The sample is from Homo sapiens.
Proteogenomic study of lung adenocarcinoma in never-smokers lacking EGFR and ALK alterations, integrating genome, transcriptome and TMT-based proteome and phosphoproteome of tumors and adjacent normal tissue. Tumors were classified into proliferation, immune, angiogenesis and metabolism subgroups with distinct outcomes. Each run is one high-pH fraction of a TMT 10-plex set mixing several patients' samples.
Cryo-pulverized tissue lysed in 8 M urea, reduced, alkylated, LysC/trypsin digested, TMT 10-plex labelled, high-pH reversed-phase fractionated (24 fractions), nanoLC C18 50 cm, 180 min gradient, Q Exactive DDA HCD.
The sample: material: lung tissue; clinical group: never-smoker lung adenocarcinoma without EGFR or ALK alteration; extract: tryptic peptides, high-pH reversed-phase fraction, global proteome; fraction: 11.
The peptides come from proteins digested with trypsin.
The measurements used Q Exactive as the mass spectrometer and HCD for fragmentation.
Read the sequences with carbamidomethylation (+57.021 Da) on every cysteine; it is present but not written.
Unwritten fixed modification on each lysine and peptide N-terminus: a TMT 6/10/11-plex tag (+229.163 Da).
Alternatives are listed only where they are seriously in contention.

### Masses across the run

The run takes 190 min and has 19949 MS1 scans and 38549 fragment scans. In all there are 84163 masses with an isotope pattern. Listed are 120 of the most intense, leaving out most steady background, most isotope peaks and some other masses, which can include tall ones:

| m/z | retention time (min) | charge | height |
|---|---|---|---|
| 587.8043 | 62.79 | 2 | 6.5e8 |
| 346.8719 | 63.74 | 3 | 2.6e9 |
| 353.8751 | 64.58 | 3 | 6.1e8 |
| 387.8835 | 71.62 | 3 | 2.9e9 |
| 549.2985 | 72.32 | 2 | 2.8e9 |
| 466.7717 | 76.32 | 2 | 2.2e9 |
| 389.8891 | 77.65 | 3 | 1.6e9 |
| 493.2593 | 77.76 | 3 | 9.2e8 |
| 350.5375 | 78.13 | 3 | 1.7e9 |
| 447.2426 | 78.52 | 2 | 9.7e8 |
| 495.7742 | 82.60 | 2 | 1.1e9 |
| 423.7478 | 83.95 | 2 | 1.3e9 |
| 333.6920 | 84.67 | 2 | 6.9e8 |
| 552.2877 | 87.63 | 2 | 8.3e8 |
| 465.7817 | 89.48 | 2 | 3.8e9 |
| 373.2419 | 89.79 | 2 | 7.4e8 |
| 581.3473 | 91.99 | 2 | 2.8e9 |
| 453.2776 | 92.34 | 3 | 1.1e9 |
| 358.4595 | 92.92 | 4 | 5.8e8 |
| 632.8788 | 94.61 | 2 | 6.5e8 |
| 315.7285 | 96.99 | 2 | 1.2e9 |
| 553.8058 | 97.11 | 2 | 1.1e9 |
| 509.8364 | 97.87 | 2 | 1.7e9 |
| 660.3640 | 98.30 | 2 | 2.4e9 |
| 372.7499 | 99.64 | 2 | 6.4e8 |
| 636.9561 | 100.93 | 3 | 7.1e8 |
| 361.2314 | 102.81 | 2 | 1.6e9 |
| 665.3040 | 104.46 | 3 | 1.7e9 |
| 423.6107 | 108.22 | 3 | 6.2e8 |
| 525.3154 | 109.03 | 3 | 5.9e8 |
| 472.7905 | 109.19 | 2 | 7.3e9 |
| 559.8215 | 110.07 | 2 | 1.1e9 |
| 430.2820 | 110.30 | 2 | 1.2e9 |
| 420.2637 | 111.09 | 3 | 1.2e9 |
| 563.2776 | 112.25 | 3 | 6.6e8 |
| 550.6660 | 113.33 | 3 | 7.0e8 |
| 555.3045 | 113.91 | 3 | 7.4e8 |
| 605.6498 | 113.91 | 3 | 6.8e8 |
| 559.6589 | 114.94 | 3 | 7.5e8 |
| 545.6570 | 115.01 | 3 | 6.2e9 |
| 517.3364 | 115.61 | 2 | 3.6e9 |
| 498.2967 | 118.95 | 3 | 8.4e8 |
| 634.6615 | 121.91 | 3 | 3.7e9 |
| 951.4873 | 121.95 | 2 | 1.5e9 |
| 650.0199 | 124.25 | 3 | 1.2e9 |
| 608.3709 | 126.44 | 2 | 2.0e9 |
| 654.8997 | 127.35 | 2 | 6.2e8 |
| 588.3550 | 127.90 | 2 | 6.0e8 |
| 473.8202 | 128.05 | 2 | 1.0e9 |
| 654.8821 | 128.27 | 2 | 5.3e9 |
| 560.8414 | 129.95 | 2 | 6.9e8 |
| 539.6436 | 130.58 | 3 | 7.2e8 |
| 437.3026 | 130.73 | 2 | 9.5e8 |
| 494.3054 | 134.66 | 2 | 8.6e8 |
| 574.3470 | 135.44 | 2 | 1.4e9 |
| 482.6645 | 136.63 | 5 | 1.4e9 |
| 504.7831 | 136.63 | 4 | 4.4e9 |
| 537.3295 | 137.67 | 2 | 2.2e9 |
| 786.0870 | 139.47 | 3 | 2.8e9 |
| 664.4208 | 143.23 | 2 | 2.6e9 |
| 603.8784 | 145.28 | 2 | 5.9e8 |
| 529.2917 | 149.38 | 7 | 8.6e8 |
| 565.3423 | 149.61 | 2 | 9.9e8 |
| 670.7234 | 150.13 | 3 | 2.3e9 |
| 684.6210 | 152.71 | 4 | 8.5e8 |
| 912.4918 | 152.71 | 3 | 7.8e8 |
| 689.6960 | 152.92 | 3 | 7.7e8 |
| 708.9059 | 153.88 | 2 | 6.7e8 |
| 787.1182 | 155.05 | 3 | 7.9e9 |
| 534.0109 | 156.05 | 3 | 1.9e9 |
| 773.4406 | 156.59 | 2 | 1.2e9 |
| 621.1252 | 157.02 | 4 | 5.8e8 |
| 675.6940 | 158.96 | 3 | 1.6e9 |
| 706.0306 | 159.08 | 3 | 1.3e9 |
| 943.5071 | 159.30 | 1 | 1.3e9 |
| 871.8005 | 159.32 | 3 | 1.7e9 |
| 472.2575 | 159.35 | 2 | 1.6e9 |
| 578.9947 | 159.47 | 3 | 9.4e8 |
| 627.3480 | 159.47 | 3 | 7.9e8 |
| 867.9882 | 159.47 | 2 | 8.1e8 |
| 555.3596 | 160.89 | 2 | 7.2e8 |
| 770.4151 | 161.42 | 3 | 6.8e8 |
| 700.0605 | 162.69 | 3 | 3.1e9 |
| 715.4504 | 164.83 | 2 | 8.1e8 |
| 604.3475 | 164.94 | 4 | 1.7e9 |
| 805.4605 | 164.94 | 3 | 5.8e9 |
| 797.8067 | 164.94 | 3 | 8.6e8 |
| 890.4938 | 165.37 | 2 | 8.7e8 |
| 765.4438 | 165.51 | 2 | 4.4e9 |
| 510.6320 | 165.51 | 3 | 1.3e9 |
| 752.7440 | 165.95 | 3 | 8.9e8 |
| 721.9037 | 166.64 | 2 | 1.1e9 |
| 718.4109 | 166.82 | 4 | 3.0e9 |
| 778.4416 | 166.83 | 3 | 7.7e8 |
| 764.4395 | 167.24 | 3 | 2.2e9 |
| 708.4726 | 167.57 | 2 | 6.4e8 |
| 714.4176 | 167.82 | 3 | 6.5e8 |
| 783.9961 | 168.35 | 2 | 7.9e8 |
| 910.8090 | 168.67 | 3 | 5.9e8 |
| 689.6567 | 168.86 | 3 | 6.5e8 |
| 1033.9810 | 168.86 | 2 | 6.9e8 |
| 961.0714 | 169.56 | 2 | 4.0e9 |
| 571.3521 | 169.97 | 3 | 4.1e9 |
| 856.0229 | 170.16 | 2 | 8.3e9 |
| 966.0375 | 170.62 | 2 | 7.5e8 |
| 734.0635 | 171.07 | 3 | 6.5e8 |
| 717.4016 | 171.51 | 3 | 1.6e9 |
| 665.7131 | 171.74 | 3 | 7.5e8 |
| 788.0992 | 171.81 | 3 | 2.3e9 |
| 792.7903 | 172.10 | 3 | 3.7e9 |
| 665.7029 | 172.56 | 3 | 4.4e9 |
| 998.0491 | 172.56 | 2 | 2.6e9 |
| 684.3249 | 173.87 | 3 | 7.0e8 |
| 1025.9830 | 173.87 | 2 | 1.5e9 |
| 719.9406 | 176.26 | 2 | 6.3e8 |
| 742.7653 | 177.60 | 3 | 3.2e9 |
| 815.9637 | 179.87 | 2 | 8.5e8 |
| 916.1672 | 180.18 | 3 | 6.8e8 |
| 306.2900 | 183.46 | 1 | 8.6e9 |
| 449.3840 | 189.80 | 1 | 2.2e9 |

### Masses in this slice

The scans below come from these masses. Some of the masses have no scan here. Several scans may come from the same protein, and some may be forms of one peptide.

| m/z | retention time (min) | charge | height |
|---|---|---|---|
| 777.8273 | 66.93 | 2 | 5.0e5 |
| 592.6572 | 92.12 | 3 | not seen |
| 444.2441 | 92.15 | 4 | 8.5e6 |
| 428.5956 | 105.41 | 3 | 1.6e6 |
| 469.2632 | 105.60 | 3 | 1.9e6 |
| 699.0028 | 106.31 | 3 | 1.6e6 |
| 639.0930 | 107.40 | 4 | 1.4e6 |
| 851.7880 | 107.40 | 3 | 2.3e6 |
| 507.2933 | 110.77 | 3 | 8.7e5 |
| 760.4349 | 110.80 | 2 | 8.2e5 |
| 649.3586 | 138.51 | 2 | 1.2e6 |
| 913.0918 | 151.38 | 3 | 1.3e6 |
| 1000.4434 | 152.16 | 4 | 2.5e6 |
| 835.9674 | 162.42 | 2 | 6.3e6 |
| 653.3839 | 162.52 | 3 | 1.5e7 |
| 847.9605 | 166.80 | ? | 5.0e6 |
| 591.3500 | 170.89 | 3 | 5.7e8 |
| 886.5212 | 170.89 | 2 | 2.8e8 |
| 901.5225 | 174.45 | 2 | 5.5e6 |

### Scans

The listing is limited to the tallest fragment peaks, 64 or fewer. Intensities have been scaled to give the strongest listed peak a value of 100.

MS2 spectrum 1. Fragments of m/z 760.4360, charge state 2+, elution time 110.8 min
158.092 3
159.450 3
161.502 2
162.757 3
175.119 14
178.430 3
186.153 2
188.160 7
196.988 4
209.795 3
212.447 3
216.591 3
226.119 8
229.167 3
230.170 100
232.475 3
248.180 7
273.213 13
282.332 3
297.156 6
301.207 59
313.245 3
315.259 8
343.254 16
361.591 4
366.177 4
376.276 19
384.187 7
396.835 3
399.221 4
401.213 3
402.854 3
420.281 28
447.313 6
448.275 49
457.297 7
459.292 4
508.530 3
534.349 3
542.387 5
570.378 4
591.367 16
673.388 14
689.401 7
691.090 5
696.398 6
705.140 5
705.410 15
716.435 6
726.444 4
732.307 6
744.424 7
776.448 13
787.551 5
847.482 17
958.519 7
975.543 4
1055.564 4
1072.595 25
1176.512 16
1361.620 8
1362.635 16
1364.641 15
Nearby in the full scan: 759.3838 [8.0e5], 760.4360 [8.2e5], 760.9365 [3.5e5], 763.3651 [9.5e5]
Top hit: AFPQAANGSAK
How sure: 0.99
Lower-ranked matches: none
Source protein: Acyl-protein thioesterase 2 (LYPLA2, O95372)
Matched peaks:
158.092 3 ?
159.450 3 ?
161.502 2 ?
162.757 3 ?
175.119 14 ?
178.430 3 ?
186.153 2 ?
188.160 7 ?
196.988 4 ?
209.795 3 ?
212.447 3 ?
216.591 3 ?
226.119 8 PQ internal
229.167 3 ?
230.170 100 tag ion
232.475 3 ?
248.180 7 ?
273.213 13 a1
282.332 3 ?
297.156 6 PQA internal
301.207 59 b1
313.245 3 ?
315.259 8 ?
343.254 16 ?
361.591 4 ?
366.177 4 ?
376.276 19 y1
384.187 7 ?
396.835 3 ?
399.221 4 ?
401.213 3 ?
402.854 3 ?
420.281 28 a2
447.313 6 y2
448.275 49 b2
457.297 7 ?
459.292 4 ?
508.530 3 ?
534.349 3 y3
542.387 5 ?
570.378 4 ?
591.367 16 y4
673.388 14 b4
689.401 7 ?
691.090 5 ?
696.398 6 ?
705.140 5 ?
705.410 15 y5
716.435 6 a5
726.444 4 ?
732.307 6 ?
744.424 7 b5
776.448 13 y6
787.551 5 ?
847.482 17 y7
958.519 7 y8-NH3
975.543 4 y8
1055.564 4 ?
1072.595 25 y9
1176.512 16 ?
1361.620 8 ?
1362.635 16 ?
1364.641 15 ?

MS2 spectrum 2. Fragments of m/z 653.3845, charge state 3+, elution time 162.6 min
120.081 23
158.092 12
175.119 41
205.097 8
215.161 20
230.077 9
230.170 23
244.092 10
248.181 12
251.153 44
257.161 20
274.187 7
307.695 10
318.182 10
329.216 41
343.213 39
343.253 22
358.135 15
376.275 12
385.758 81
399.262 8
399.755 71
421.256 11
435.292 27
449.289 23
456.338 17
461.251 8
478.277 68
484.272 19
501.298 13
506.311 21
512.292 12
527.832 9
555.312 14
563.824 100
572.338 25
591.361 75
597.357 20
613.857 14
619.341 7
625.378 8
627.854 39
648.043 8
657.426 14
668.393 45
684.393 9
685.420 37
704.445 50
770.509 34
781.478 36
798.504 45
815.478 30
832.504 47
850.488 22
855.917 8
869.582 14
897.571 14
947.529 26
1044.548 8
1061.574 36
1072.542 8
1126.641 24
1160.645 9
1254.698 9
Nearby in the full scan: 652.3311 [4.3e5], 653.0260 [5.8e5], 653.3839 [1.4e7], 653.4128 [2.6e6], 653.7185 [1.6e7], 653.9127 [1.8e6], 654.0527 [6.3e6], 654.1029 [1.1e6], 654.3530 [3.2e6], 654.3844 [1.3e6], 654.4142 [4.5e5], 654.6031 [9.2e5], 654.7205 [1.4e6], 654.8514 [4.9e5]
Top hit: RDLALVNDQLLGFVR
How sure: 0.99
Lower-ranked matches: none
Source protein: Sister chromatid cohesion protein PDS5 homolog A (PDS5A, Q29RF7)
Matched peaks:
120.081 23 immonium F
158.092 12 y1-NH3
175.119 41 y1
205.097 8 GF internal
215.161 20 ?
230.077 9 ND internal
230.170 23 tag ion
244.092 10 DQ internal
248.181 12 ?
251.153 44 b2(2+)
257.161 20 y2-NH3
274.187 7 y2
307.695 10 b3(2+)
318.182 10 LGF internal
329.216 41 ?
343.213 39 b4(2+)
343.253 22 ?
358.135 15 NDQ internal
376.275 12 ?
385.758 81 ?
399.262 8 ?
399.755 71 b5(2+)
421.256 11 y3
435.292 27 ?
449.289 23 b6(2+)
456.338 17 ?
461.251 8 y4-NH3
478.277 68 y4
484.272 19 b2-NH3
501.298 13 b2
506.311 21 b7(2+)
512.292 12 ?
527.832 9 ?
555.312 14 b8-NH3(2+)
563.824 100 b8(2+)
572.338 25 ?
591.361 75 y5
597.357 20 b3-NH3
613.857 14 ?
619.341 7 b9-NH3(2+)
625.378 8 ?
627.854 39 b9(2+)
648.043 8 ?
657.426 14 a4
668.393 45 b4-NH3
684.393 9 b10(2+)
685.420 37 b4
704.445 50 y6
770.509 34 a5
781.478 36 b5-NH3
798.504 45 b5
815.478 30 y7-NH3
832.504 47 y7
850.488 22 ?
855.917 8 ?
869.582 14 a6
897.571 14 b6
947.529 26 y8
1044.548 8 y9-NH3
1061.574 36 y9
1072.542 8 ?
1126.641 24 b8
1160.645 9 y10
1254.698 9 b9

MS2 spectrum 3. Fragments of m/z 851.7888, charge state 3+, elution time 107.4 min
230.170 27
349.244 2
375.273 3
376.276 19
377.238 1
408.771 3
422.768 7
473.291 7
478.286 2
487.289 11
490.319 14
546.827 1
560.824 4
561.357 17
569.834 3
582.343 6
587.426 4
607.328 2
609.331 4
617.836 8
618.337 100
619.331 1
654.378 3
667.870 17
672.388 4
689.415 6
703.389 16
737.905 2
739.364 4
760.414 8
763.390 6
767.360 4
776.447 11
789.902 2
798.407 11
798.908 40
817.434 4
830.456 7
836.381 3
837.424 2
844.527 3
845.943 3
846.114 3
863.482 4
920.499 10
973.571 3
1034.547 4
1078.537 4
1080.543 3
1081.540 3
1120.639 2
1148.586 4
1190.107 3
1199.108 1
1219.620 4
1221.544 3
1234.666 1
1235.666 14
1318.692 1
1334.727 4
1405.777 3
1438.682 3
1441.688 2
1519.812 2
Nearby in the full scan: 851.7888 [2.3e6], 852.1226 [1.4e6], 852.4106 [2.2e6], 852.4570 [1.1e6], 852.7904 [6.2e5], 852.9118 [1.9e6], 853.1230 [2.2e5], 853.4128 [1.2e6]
Top hit: KQEEFDVANNGSSQANK
How sure: 0.99
Lower-ranked matches: none
Source protein: Tripeptidyl-peptidase 2 (TPP2, P29144)
Matched peaks:
230.170 27 tag ion
349.244 2 b2-H2O(2+)
375.273 3 ?
376.276 19 y1
377.238 1 ?
408.771 3 ?
422.768 7 b3(2+)
473.291 7 y2-NH3
478.286 2 b4-H2O(2+)
487.289 11 b4(2+)
490.319 14 y2
546.827 1 ?
560.824 4 b5(2+)
561.357 17 y3
569.834 3 ?
582.343 6 ?
587.426 4 b1
607.328 2 ?
609.331 4 b6-H2O(2+)
617.836 8 ?
618.337 100 b6(2+)
619.331 1 ?
654.378 3 ?
667.870 17 b7(2+)
672.388 4 y4-NH3
689.415 6 y4
703.389 16 b8(2+)
737.905 2 ?
739.364 4 ?
760.414 8 b9(2+)
763.390 6 ?
767.360 4 ?
776.447 11 y5
789.902 2 ?
798.407 11 ?
798.908 40 ?
817.434 4 b10(2+)
830.456 7 ?
836.381 3 ?
837.424 2 b11-NH3(2+)
844.527 3 b3
845.943 3 b11(2+)
846.114 3 parent-NH3(3+)
863.482 4 y6
920.499 10 y7
973.571 3 b4
1034.547 4 y8
1078.537 4 ?
1080.543 3 b16-H2O(2+)
1081.540 3 ?
1120.639 2 b5
1148.586 4 y9
1190.107 3 ?
1199.108 1 ?
1219.620 4 y10
1221.544 3 ?
1234.666 1 ?
1235.666 14 b6
1318.692 1 y11
1334.727 4 b7
1405.777 3 b8
1438.682 3 ?
1441.688 2 ?
1519.812 2 b9

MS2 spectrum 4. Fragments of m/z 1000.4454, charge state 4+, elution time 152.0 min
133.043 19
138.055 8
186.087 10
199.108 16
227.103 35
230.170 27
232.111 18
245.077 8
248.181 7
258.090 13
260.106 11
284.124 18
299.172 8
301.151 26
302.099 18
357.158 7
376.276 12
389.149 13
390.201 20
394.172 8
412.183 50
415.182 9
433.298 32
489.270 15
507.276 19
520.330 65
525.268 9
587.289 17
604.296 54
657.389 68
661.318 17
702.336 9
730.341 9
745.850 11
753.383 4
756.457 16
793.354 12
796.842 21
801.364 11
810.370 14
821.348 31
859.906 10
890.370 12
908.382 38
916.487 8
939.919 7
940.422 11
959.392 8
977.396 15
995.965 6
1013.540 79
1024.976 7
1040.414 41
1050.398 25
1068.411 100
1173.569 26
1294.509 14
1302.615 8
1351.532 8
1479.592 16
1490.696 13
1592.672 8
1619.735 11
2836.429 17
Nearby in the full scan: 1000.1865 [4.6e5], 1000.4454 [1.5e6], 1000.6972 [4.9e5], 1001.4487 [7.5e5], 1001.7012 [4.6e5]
Top hit: CVDGCSCPEGQLLDEGLCVESTECPCVHSGK picked at isotope +1
How sure: 0.99
Lower-ranked matches: none
Source protein: von Willebrand factor (VWF, P04275)
Matched peaks:
133.043 19 immonium C(cam)
138.055 8 ?
186.087 10 GQ internal
199.108 16 PE-CO internal
227.103 35 PE internal
230.170 27 tag ion
232.111 18 CV-CO internal
245.077 8 DE internal
248.181 7 ?
258.090 13 CP internal
260.106 11 CV internal
284.124 18 PEG internal
299.172 8 GQL internal
301.151 26 ?
302.099 18 DEG internal
357.158 7 PCV internal
376.276 12 y1
389.149 13 CVE internal
390.201 20 b1
394.172 8 ?
412.183 50 PEGQ internal
415.182 9 LDEG internal
433.298 32 y2
489.270 15 b2
507.276 19 y7(2+)
520.330 65 y3
525.268 9 PEGQL internal
587.289 17 y8(2+)
604.296 54 b3
657.389 68 y4
661.318 17 b4
702.336 9 y10(2+)
730.341 9 ?
745.850 11 y11(2+)
753.383 4 ?
756.457 16 y5
793.354 12 a5
796.842 21 ?
801.364 11 y12-H2O(2+)
810.370 14 y12(2+)
821.348 31 b5
859.906 10 y13(2+)
890.370 12 b6-H2O
908.382 38 b6
916.487 8 y6
939.919 7 y14(2+)
940.422 11 y14(2+) M+1
959.392 8 ?
977.396 15 ?
995.965 6 ?
1013.540 79 y7
1024.976 7 y16(2+)
1040.414 41 a7
1050.398 25 b7-H2O
1068.411 100 b7
1173.569 26 y8
1294.509 14 b9
1302.615 8 y9
1351.532 8 b10
1479.592 16 b11
1490.696 13 y11
1592.672 8 b12
1619.735 11 y12
2836.429 17 ?

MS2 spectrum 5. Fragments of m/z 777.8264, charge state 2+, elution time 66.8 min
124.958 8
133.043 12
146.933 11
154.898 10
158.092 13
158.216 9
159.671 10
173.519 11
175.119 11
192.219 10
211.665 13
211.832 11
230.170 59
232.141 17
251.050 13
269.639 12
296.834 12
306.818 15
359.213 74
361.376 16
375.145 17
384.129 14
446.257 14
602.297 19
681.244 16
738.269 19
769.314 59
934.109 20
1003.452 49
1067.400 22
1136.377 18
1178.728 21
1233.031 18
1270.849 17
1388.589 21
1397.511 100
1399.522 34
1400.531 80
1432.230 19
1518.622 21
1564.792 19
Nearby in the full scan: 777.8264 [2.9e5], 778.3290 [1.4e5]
Top hit: EENNTGECCGR
How sure: 0.95
Lower-ranked matches: none
Source protein: von Willebrand factor (VWF, P04275)
Matched peaks:
124.958 8 ?
133.043 12 immonium C(cam)
146.933 11 ?
154.898 10 ?
158.092 13 y1-NH3
158.216 9 ?
159.671 10 ?
173.519 11 ?
175.119 11 y1
192.219 10 ?
211.665 13 ?
211.832 11 ?
230.170 59 tag ion
232.141 17 y2
251.050 13 ?
269.639 12 ?
296.834 12 ?
306.818 15 ?
359.213 74 b1
361.376 16 ?
375.145 17 y3-NH3
384.129 14 ?
446.257 14 ?
602.297 19 b3
681.244 16 y5
738.269 19 y6
769.314 59 parent-NH3(2+)
934.109 20 ?
1003.452 49 b7
1067.400 22 y9
1136.377 18 ?
1178.728 21 ?
1233.031 18 ?
1270.849 17 ?
1388.589 21 ?
1397.511 100 ?
1399.522 34 ?
1400.531 80 ?
1432.230 19 ?
1518.622 21 ?
1564.792 19 ?

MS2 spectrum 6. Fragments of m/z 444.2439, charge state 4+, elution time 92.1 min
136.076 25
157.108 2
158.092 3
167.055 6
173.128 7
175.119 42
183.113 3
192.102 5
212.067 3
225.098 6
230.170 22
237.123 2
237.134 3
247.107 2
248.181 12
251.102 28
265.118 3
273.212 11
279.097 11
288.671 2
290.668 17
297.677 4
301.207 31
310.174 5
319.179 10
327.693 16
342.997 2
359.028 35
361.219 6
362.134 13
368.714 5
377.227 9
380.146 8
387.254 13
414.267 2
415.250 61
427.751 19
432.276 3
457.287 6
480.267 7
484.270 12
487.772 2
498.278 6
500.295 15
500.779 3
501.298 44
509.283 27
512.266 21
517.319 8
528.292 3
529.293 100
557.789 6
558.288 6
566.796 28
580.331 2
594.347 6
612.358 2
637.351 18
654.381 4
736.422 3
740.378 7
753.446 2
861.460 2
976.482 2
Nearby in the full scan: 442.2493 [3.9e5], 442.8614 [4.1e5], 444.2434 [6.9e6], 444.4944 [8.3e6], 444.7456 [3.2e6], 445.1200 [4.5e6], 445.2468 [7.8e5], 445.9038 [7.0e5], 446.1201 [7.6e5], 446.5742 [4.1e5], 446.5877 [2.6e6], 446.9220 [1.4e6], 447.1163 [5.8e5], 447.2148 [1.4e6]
Top hit: ANNIDYTVHSVRR
How sure: 0.99
Lower-ranked matches: none
Source protein: Tripeptidyl-peptidase 2 (TPP2, P29144)
Matched peaks:
136.076 25 immonium Y
157.108 2 y1-H2O
158.092 3 y1-NH3
167.055 6 ?
173.128 7 ?
175.119 42 y1
183.113 3 ?
192.102 5 ?
212.067 3 ?
225.098 6 HS internal
230.170 22 tag ion
237.123 2 YT-CO internal
237.134 3 VH internal
247.107 2 YT-H2O internal
248.181 12 ?
251.102 28 DY-CO internal
265.118 3 YT internal
273.212 11 a1
279.097 11 DY internal
288.671 2 ?
290.668 17 ?
297.677 4 ?
301.207 31 b1
310.174 5 ?
319.179 10 y5-NH3(2+)
327.693 16 y5(2+)
342.997 2 ?
359.028 35 ?
361.219 6 ?
362.134 13 DYT-H2O internal
368.714 5 y6-NH3(2+)
377.227 9 y6(2+)
380.146 8 DYT internal
387.254 13 a2
414.267 2 ?
415.250 61 b2
427.751 19 y7(2+)
432.276 3 ?
457.287 6 ?
480.267 7 HSVR internal
484.270 12 ?
487.772 2 ?
498.278 6 ?
500.295 15 y4-NH3
500.779 3 ?
501.298 44 a3
509.283 27 y8(2+)
512.266 21 b3-NH3
517.319 8 y4
528.292 3 ?
529.293 100 b3
557.789 6 y9-H2O(2+)
558.288 6 y9-NH3(2+)
566.796 28 y9(2+)
580.331 2 ?
594.347 6 ?
612.358 2 ?
637.351 18 y5-NH3
654.381 4 y5
736.422 3 y6-NH3
740.378 7 b5-NH3
753.446 2 y6
861.460 2 ?
976.482 2 ?

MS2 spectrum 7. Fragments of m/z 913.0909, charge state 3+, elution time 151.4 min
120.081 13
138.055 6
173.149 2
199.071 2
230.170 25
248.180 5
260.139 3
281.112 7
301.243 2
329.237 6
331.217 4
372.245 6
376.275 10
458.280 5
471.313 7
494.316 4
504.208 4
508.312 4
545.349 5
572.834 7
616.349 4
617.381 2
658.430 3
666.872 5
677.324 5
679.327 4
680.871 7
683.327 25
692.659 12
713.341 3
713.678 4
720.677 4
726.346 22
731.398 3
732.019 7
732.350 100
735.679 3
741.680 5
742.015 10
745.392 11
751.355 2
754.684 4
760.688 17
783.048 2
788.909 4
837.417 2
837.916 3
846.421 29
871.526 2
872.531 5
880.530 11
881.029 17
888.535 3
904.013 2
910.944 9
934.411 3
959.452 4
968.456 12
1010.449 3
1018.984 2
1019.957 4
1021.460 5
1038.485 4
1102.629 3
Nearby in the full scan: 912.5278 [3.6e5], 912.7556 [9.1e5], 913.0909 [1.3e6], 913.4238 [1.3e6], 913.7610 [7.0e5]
Top hit: VEAKEESEESDEDM[+15.9949]GFGLFD
How sure: 0.90
Lower-ranked matches: none
Source protein: Putative ribosomal protein uL10-like (RPLP0P6, Q8NHW5) (or a close relative)
Matched peaks:
120.081 13 immonium F
138.055 6 ?
173.149 2 ?
199.071 2 ?
230.170 25 tag ion
248.180 5 ?
260.139 3 ?
281.112 7 y2
301.243 2 a1
329.237 6 b1
331.217 4 ?
372.245 6 ?
376.275 10 ?
458.280 5 b2
471.313 7 ?
494.316 4 ?
504.208 4 ?
508.312 4 b5(2+)
545.349 5 ?
572.834 7 b6(2+)
616.349 4 b7(2+)
617.381 2 ?
658.430 3 ?
666.872 5 ?
677.324 5 ?
679.327 4 ?
680.871 7 b8(2+)
683.327 25 ?
692.659 12 ?
713.341 3 ?
713.678 4 ?
720.677 4 ?
726.346 22 ?
731.398 3 ?
732.019 7 ?
732.350 100 ?
735.679 3 ?
741.680 5 ?
742.015 10 ?
745.392 11 b9(2+)
751.355 2 ?
754.684 4 ?
760.688 17 ?
783.048 2 ?
788.909 4 b10(2+)
837.417 2 b11-H2O(2+)
837.916 3 b11-H2O(2+) M+1
846.421 29 b11(2+)
871.526 2 ?
872.531 5 ?
880.530 11 ?
881.029 17 ?
888.535 3 ?
904.013 2 ?
910.944 9 b12(2+)
934.411 3 ?
959.452 4 b13-H2O(2+)
968.456 12 b13(2+)
1010.449 3 ?
1018.984 2 ?
1019.957 4 ?
1021.460 5 ?
1038.485 4 ?
1102.629 3 ?

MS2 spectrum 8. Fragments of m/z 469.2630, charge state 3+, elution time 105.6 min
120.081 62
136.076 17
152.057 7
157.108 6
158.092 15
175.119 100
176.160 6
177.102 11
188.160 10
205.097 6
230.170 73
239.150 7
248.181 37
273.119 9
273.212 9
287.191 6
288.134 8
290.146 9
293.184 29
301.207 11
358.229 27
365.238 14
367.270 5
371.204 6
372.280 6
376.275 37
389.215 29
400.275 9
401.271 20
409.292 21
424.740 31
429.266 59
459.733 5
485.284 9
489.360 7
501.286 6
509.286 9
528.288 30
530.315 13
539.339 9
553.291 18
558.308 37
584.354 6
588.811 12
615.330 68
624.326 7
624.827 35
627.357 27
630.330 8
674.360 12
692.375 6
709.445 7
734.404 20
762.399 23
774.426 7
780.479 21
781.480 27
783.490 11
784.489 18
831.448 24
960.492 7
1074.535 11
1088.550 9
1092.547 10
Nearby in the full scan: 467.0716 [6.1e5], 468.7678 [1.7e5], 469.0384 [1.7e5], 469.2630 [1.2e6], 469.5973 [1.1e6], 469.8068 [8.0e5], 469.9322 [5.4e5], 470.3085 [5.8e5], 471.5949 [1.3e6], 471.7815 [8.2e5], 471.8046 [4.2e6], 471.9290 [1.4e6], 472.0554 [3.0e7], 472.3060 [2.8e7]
Top hit: AGAEGFVRVDR
How sure: 0.99
Lower-ranked matches: none
Source protein: Protein HTATIP2 (HTATIP2, Q9BUP3)
Matched peaks:
120.081 62 immonium F
136.076 17 ?
152.057 7 ?
157.108 6 y1-H2O
158.092 15 y1-NH3
175.119 100 y1
176.160 6 ?
177.102 11 GF-CO internal
188.160 10 ?
205.097 6 GF internal
230.170 73 tag ion
239.150 7 ?
248.181 37 ?
273.119 9 y2-NH3
273.212 9 a1
287.191 6 ?
288.134 8 ?
290.146 9 y2
293.184 29 ?
301.207 11 b1
358.229 27 b2
365.238 14 ?
367.270 5 ?
371.204 6 y3-H2O
372.280 6 ?
376.275 37 ?
389.215 29 y3
400.275 9 ?
401.271 20 a3
409.292 21 ?
424.740 31 y7(2+)
429.266 59 b3
459.733 5 ?
485.284 9 ?
489.360 7 ?
501.286 6 ?
509.286 9 b8(2+)
528.288 30 y4-NH3
530.315 13 a4
539.339 9 ?
553.291 18 y10(2+)
558.308 37 b4
584.354 6 ?
588.811 12 ?
615.330 68 b5
624.326 7 ?
624.827 35 ?
627.357 27 y5-NH3
630.330 8 ?
674.360 12 ?
692.375 6 ?
709.445 7 ?
734.404 20 a6
762.399 23 b6
774.426 7 y6-NH3
780.479 21 ?
781.480 27 ?
783.490 11 ?
784.489 18 ?
831.448 24 y7-NH3
960.492 7 y8-NH3
1074.535 11 ?
1088.550 9 y10-NH3
1092.547 10 ?

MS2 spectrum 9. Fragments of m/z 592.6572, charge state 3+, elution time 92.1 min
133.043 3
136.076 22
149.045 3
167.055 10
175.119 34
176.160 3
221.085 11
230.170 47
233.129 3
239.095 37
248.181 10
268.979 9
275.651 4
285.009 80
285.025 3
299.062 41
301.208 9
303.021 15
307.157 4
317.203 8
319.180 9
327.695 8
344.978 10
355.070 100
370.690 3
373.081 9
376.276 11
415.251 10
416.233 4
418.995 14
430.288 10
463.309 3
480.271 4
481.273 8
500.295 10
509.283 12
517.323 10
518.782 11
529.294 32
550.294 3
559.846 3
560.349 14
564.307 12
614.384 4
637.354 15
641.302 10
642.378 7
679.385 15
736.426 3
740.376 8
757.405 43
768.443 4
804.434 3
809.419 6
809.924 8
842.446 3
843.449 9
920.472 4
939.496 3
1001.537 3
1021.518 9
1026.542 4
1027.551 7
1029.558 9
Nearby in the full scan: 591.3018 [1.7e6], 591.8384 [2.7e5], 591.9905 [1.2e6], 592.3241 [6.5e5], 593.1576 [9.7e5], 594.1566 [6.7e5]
Top hit: ANNIDYTVHSVRR picked at isotope +2
How sure: 0.99
Lower-ranked matches: none
Source protein: Tripeptidyl-peptidase 2 (TPP2, P29144)
Matched peaks:
133.043 3 ?
136.076 22 immonium Y
149.045 3 ?
167.055 10 ?
175.119 34 y1
176.160 3 ?
221.085 11 ?
230.170 47 tag ion
233.129 3 ?
239.095 37 ?
248.181 10 ?
268.979 9 ?
275.651 4 ?
285.009 80 ?
285.025 3 ?
299.062 41 ?
301.208 9 b1
303.021 15 ?
307.157 4 ?
317.203 8 ?
319.180 9 y5-NH3(2+)
327.695 8 y5(2+)
344.978 10 ?
355.070 100 ?
370.690 3 ?
373.081 9 ?
376.276 11 ?
415.251 10 b2
416.233 4 ?
418.995 14 ?
430.288 10 y3
463.309 3 ?
480.271 4 HSVR internal
481.273 8 ?
500.295 10 y4-NH3
509.283 12 y8(2+)
517.323 10 y4
518.782 11 ?
529.294 32 b3
550.294 3 ?
559.846 3 ?
560.349 14 ?
564.307 12 ?
614.384 4 a4
637.354 15 y5-NH3
641.302 10 ?
642.378 7 b4
679.385 15 ?
736.426 3 y6-NH3
740.376 8 b5-NH3
757.405 43 b5
768.443 4 ?
804.434 3 ?
809.419 6 ?
809.924 8 ?
842.446 3 ?
843.449 9 ?
920.472 4 b6
939.496 3 ?
1001.537 3 ?
1021.518 9 b7
1026.542 4 ?
1027.551 7 ?
1029.558 9 ?

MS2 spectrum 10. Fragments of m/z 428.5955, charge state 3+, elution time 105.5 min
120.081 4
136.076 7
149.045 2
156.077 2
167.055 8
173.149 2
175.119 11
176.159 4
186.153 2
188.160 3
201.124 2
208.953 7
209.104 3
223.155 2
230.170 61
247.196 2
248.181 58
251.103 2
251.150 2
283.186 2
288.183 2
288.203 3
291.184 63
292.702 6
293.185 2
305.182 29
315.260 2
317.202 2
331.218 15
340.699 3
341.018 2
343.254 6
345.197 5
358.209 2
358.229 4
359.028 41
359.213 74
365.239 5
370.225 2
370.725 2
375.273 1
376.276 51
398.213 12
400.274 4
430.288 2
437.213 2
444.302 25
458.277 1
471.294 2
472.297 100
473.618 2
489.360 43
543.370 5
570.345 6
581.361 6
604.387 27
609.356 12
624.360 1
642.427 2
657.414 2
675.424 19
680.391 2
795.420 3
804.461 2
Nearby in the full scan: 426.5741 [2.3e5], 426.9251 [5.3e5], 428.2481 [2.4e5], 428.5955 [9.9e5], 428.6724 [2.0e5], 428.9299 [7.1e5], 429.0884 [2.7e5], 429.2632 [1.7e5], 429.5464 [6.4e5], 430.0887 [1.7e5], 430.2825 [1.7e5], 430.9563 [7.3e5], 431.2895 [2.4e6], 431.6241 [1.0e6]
Top hit: ELHADLK
How sure: 0.99
Lower-ranked matches: none
Source protein: Alpha-2-macroglobulin receptor-associated protein (LRPAP1, P30533)
Matched peaks:
120.081 4 ?
136.076 7 ?
149.045 2 ?
156.077 2 ?
167.055 8 ?
173.149 2 ?
175.119 11 ?
176.159 4 ?
186.153 2 ?
188.160 3 ?
201.124 2 ?
208.953 7 ?
209.104 3 HA internal
223.155 2 LH-CO internal
230.170 61 tag ion
247.196 2 ?
248.181 58 ?
251.103 2 ?
251.150 2 LH internal
283.186 2 ?
288.183 2 ?
288.203 3 ?
291.184 63 ?
292.702 6 ?
293.185 2 ?
305.182 29 b3(2+)
315.260 2 ?
317.202 2 ?
331.218 15 a1
340.699 3 b4(2+)
341.018 2 ?
343.254 6 ?
345.197 5 ?
358.209 2 ?
358.229 4 ?
359.028 41 ?
359.213 74 b1
365.239 5 ?
370.225 2 ?
370.725 2 ?
375.273 1 ?
376.276 51 y1
398.213 12 b5(2+)
400.274 4 ?
430.288 2 ?
437.213 2 LHAD internal
444.302 25 a2
458.277 1 ?
471.294 2 ?
472.297 100 b2
473.618 2 ?
489.360 43 y2
543.370 5 ?
570.345 6 ?
581.361 6 a3
604.387 27 y3
609.356 12 b3
624.360 1 ?
642.427 2 ?
657.414 2 y4-H2O
675.424 19 y4
680.391 2 b4
795.420 3 b5
804.461 2 ?

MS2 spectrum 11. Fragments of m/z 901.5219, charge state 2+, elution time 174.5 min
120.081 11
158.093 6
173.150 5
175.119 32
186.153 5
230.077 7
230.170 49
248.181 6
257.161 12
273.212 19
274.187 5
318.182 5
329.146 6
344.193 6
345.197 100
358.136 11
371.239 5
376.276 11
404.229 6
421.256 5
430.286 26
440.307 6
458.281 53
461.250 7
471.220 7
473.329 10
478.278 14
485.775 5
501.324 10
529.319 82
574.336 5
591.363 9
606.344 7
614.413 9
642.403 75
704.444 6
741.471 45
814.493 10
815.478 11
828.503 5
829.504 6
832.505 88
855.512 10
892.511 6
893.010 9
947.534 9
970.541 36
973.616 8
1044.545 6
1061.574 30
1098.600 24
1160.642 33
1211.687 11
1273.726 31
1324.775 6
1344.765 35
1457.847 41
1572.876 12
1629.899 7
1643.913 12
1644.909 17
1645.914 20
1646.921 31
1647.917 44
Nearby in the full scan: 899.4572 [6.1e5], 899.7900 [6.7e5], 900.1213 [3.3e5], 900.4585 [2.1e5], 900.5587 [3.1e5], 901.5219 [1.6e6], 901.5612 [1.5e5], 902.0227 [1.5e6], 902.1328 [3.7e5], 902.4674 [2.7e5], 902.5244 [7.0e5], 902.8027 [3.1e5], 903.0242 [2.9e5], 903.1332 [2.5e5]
Compared with scan 2, the neutral mass is about 156.10 Da lighter. The peaks in common include that scan's y3, y4, y5, y6, y7, y8, y9 and y10. Shifted by that mass: that scan's b2 to 345.197 (b1 here), b4 to 529.319 (b3 here), b5 to 642.403 (b4 here), b6 to 741.471 (b5 here), b8 to 970.541 (b7 here).
Top hit: DLALVNDQLLGFVR
How sure: 0.99
Lower-ranked matches: none
Source protein: Sister chromatid cohesion protein PDS5 homolog A (PDS5A, Q29RF7)
Matched peaks:
120.081 11 immonium F
158.093 6 y1-NH3
173.150 5 ?
175.119 32 y1
186.153 5 ?
230.077 7 ND internal
230.170 49 tag ion
248.181 6 ?
257.161 12 y2-NH3
273.212 19 ?
274.187 5 y2
318.182 5 LGF internal
329.146 6 VND internal
344.193 6 ?
345.197 100 b1
358.136 11 NDQ internal
371.239 5 ?
376.276 11 ?
404.229 6 y3-NH3
421.256 5 y3
430.286 26 a2
440.307 6 ?
458.281 53 b2
461.250 7 y4-NH3
471.220 7 NDQL internal
473.329 10 ?
478.278 14 y4
485.775 5 ?
501.324 10 a3
529.319 82 b3
574.336 5 y5-NH3
591.363 9 y5
606.344 7 ?
614.413 9 ?
642.403 75 b4
704.444 6 y6
741.471 45 b5
814.493 10 ?
815.478 11 y7-NH3
828.503 5 ?
829.504 6 ?
832.505 88 y7
855.512 10 b6
892.511 6 parent-H2O(2+)
893.010 9 parent-NH3(2+)
947.534 9 y8
970.541 36 b7
973.616 8 ?
1044.545 6 y9-NH3
1061.574 30 y9
1098.600 24 b8
1160.642 33 y10
1211.687 11 b9
1273.726 31 y11
1324.775 6 b10
1344.765 35 y12
1457.847 41 y13
1572.876 12 ?
1629.899 7 ?
1643.913 12 ?
1644.909 17 ?
1645.914 20 ?
1646.921 31 ?
1647.917 44 ?

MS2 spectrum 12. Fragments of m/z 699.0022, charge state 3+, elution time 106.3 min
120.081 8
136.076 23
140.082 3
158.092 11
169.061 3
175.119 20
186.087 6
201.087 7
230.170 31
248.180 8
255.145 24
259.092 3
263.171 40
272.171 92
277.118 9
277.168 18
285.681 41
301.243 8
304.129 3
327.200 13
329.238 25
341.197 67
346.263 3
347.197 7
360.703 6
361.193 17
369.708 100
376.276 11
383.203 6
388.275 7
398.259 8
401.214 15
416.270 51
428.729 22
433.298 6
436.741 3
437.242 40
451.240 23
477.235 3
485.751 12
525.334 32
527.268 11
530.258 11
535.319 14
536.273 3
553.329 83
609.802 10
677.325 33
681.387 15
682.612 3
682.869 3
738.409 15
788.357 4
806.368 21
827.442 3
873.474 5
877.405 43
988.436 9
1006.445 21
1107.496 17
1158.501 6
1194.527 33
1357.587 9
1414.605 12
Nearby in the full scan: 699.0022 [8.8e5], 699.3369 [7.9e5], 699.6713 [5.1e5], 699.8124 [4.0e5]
Top hit: VSHQGYSTEAEFEEPR
How sure: 0.99
Lower-ranked matches: none
Source protein: Alpha-2-macroglobulin receptor-associated protein (LRPAP1, P30533)
Matched peaks:
120.081 8 immonium F
136.076 23 immonium Y
140.082 3 ?
158.092 11 y1-NH3
169.061 3 ?
175.119 20 y1
186.087 6 QG internal
201.087 7 EA internal
230.170 31 tag ion
248.180 8 ?
255.145 24 y2-NH3
259.092 3 EE internal
263.171 40 ?
272.171 92 y2
277.118 9 EF internal
277.168 18 b3(2+)
285.681 41 ?
301.243 8 a1
304.129 3 ?
327.200 13 ?
329.238 25 b1
341.197 67 b4(2+)
346.263 3 ?
347.197 7 ?
360.703 6 b5-H2O(2+)
361.193 17 b5-NH3(2+)
369.708 100 b5(2+)
376.276 11 ?
383.203 6 y3-H2O
388.275 7 a2
398.259 8 b2-H2O
401.214 15 y3
416.270 51 b2
428.729 22 ?
433.298 6 ?
436.741 3 ?
437.242 40 ?
451.240 23 b6(2+)
477.235 3 ?
485.751 12 b7-H2O(2+)
525.334 32 a3
527.268 11 ?
530.258 11 y4
535.319 14 b3-H2O
536.273 3 b8-H2O(2+)
553.329 83 b3
609.802 10 b9(2+)
677.325 33 y5
681.387 15 b4
682.612 3 ?
682.869 3 ?
738.409 15 b5
788.357 4 y6-H2O
806.368 21 y6
827.442 3 ?
873.474 5 ?
877.405 43 y7
988.436 9 y8-H2O
1006.445 21 y8
1107.496 17 y9
1158.501 6 ?
1194.527 33 y10
1357.587 9 y11
1414.605 12 y12

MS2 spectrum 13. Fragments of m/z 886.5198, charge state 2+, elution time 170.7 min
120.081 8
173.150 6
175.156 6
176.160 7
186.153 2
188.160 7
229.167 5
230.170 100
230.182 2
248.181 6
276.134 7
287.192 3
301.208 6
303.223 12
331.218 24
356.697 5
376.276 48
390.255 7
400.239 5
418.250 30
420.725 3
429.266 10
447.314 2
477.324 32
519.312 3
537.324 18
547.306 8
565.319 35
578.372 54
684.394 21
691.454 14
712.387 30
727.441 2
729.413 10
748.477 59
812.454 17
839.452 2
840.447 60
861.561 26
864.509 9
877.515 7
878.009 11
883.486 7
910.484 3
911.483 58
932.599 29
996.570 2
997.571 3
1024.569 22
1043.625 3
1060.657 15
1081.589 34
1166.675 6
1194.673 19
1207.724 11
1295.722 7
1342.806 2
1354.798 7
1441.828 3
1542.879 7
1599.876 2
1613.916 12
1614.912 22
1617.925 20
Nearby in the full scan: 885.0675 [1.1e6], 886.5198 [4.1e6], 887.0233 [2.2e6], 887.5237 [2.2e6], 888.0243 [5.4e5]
Top hit: TSFFQALGITTK
How sure: 0.99
Lower-ranked matches: none
Source protein: Putative ribosomal protein uL10-like (RPLP0P6, Q8NHW5) (or a close relative)
Matched peaks:
120.081 8 immonium F
173.150 6 ?
175.156 6 ?
176.160 7 ?
186.153 2 ?
188.160 7 ?
229.167 5 ?
230.170 100 tag ion
230.182 2 ?
248.181 6 ?
276.134 7 FQ internal
287.192 3 ?
301.208 6 ?
303.223 12 a1
331.218 24 b1
356.697 5 ?
376.276 48 y1
390.255 7 a2
400.239 5 b2-H2O
418.250 30 b2
420.725 3 ?
429.266 10 ?
447.314 2 ?
477.324 32 y2
519.312 3 ?
537.324 18 a3
547.306 8 b3-H2O
565.319 35 b3
578.372 54 y3
684.394 21 a4
691.454 14 y4
712.387 30 b4
727.441 2 ?
729.413 10 ?
748.477 59 y5
812.454 17 a5
839.452 2 ?
840.447 60 b5
861.561 26 y6
864.509 9 ?
877.515 7 parent-H2O(2+)
878.009 11 parent-NH3(2+)
883.486 7 a6
910.484 3 ?
911.483 58 b6
932.599 29 y7
996.570 2 a7
997.571 3 a7 M+1
1024.569 22 b7
1043.625 3 y8-NH3
1060.657 15 y8
1081.589 34 b8
1166.675 6 a9
1194.673 19 b9
1207.724 11 y9
1295.722 7 b10
1342.806 2 ?
1354.798 7 y10
1441.828 3 y11
1542.879 7 ?
1599.876 2 ?
1613.916 12 ?
1614.912 22 ?
1617.925 20 ?

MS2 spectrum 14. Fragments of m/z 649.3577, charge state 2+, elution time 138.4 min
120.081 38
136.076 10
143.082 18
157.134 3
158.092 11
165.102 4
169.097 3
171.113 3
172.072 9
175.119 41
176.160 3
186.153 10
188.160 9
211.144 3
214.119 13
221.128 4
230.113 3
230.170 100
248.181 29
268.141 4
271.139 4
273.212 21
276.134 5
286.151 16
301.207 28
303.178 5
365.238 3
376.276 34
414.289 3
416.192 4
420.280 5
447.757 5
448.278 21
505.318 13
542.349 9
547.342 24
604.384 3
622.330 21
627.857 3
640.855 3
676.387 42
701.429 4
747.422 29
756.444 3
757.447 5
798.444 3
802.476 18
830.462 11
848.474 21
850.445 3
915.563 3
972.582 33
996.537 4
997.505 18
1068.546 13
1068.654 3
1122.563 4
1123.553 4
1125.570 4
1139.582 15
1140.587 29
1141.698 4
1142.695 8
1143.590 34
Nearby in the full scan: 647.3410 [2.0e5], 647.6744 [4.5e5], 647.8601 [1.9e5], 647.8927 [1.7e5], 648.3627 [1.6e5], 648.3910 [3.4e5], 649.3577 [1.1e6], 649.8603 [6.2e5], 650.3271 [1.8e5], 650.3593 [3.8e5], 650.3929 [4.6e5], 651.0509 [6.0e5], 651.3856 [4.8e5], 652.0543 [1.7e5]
Top hit: AFVEATFQR
How sure: 0.99
Lower-ranked matches: none
Source protein: DNA-directed RNA polymerase III subunit RPC5 (POLR3E, Q9NVU0)
Matched peaks:
120.081 38 immonium F
136.076 10 ?
143.082 18 ?
157.134 3 ?
158.092 11 y1-NH3
165.102 4 ?
169.097 3 ?
171.113 3 ?
172.072 9 ?
175.119 41 y1
176.160 3 ?
186.153 10 ?
188.160 9 ?
211.144 3 ?
214.119 13 ?
221.128 4 ?
230.113 3 ?
230.170 100 tag ion
248.181 29 ?
268.141 4 ?
271.139 4 ?
273.212 21 a1
276.134 5 FQ internal
286.151 16 y2-NH3
301.207 28 b1
303.178 5 y2
365.238 3 ?
376.276 34 ?
414.289 3 ?
416.192 4 ?
420.280 5 a2
447.757 5 ?
448.278 21 b2
505.318 13 ?
542.349 9 ?
547.342 24 b3
604.384 3 ?
622.330 21 y5
627.857 3 ?
640.855 3 parent-NH3(2+)
676.387 42 b4
701.429 4 ?
747.422 29 b5
756.444 3 ?
757.447 5 ?
798.444 3 ?
802.476 18 ?
830.462 11 b6-H2O
848.474 21 b6
850.445 3 y7
915.563 3 ?
972.582 33 ?
996.537 4 ?
997.505 18 y8
1068.546 13 ?
1068.654 3 ?
1122.563 4 ?
1123.553 4 ?
1125.570 4 ?
1139.582 15 ?
1140.587 29 ?
1141.698 4 ?
1142.695 8 ?
1143.590 34 ?

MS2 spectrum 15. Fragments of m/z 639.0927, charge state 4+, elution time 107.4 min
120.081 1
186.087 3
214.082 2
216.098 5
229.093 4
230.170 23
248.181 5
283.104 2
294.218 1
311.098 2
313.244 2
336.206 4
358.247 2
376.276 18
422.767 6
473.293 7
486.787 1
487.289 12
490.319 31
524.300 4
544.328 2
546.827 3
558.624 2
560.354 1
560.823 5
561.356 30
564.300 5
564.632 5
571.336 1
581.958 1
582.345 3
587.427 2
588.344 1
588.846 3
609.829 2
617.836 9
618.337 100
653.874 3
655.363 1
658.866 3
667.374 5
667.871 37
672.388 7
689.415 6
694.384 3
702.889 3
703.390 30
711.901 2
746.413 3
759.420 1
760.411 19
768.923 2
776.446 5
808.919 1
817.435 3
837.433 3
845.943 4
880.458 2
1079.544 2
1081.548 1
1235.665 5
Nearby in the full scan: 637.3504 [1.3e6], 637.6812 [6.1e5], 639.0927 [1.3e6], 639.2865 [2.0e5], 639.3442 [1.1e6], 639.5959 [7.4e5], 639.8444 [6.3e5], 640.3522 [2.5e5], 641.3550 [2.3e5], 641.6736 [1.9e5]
Same neutral mass as scan 3, in a different charge state and at about the same time. Recurring here: scan 3's b9(2+), b10(2+), b11(2+), y1, y2, y3, y4 and y5.
Top hit: KQEEFDVANNGSSQANK
How sure: 0.99
Lower-ranked matches: none
Source protein: Tripeptidyl-peptidase 2 (TPP2, P29144)
Matched peaks:
120.081 1 immonium F
186.087 3 AN internal
214.082 2 ?
216.098 5 SQ internal
229.093 4 NN internal
230.170 23 tag ion
248.181 5 ?
283.104 2 ?
294.218 1 b1(2+)
311.098 2 ?
313.244 2 ?
336.206 4 ?
358.247 2 b2(2+)
376.276 18 y1
422.767 6 b3(2+)
473.293 7 y2-NH3
486.787 1 ?
487.289 12 b4(2+)
490.319 31 y2
524.300 4 ?
544.328 2 y3-NH3
546.827 3 ?
558.624 2 ?
560.354 1 ?
560.823 5 b5(2+)
561.356 30 y3
564.300 5 ?
564.632 5 ?
571.336 1 ?
581.958 1 ?
582.345 3 ?
587.427 2 b1
588.344 1 ?
588.846 3 ?
609.829 2 b6-NH3(2+)
617.836 9 ?
618.337 100 b6(2+)
653.874 3 ?
655.363 1 ?
658.866 3 b7-H2O(2+)
667.374 5 ?
667.871 37 b7(2+)
672.388 7 y4-NH3
689.415 6 y4
694.384 3 b8-H2O(2+)
702.889 3 ?
703.390 30 b8(2+)
711.901 2 ?
746.413 3 ?
759.420 1 y5-NH3
760.411 19 b9(2+)
768.923 2 ?
776.446 5 y5
808.919 1 b10-NH3(2+)
817.435 3 b10(2+)
837.433 3 b11-NH3(2+)
845.943 4 b11(2+)
880.458 2 b12-H2O(2+)
1079.544 2 ?
1081.548 1 ?
1235.665 5 b6

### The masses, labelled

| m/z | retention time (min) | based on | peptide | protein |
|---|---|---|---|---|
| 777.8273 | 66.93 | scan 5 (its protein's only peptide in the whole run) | EENNTGECCGR | VWF (rests on one peptide) |
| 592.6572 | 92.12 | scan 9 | ANNIDYTVHSVRR picked at isotope +2 | TPP2 |
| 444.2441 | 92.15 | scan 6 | ANNIDYTVHSVRR | TPP2 |
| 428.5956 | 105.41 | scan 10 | ELHADLK | LRPAP1 |
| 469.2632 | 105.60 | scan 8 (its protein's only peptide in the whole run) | AGAEGFVRVDR | HTATIP2 (rests on one peptide) |
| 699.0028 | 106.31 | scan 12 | VSHQGYSTEAEFEEPR | LRPAP1 |
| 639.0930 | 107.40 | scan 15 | KQEEFDVANNGSSQANK | TPP2 |
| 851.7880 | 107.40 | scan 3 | KQEEFDVANNGSSQANK | TPP2 |
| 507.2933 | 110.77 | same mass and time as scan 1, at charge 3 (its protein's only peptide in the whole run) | AFPQAANGSAK | LYPLA2 (rests on one peptide) |
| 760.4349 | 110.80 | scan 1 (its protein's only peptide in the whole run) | AFPQAANGSAK | LYPLA2 (rests on one peptide) |
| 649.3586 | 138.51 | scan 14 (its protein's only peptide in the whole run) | AFVEATFQR | POLR3E (rests on one peptide) |
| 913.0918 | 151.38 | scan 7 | VEAKEESEESDEDM[+15.9949]GFGLFD | RPLP0P6 (or a close relative) |
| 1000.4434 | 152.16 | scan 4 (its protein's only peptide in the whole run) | CVDGCSCPEGQLLDEGLCVESTECPCVHSGK picked at isotope +1 | VWF (rests on one peptide) |
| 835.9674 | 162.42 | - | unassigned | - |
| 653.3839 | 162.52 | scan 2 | RDLALVNDQLLGFVR | PDS5A |
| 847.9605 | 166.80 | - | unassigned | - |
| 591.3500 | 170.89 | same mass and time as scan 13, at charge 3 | TSFFQALGITTK | RPLP0P6 (or a close relative) |
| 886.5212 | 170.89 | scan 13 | TSFFQALGITTK | RPLP0P6 (or a close relative) |
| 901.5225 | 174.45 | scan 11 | DLALVNDQLLGFVR | PDS5A |

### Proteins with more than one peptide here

- Scans 2 and 11: 2 peptides of Sister chromatid cohesion protein PDS5 homolog A (PDS5A, Q29RF7). These scans cover residues 390-404 of its 1337 residues.
- Scans 3, 6, 9 and 15: 2 peptides of Tripeptidyl-peptidase 2 (TPP2, P29144). These scans cover residues 152-168 and 468-480 of its 1249 residues.
- Scans 4 and 5: 2 peptides of von Willebrand factor (VWF, P04275). These scans cover residues 325-355 and 2633-2643 of its 2813 residues.
- Scans 7 and 13: 2 peptides of Putative ribosomal protein uL10-like (RPLP0P6, Q8NHW5). These scans cover residues 135-146 and 298-317 of its 317 residues. Each could also come from a close relative.
- Scans 10 and 12: 2 peptides of Alpha-2-macroglobulin receptor-associated protein (LRPAP1, P30533). These scans cover residues 78-84 and 241-256 of its 357 residues.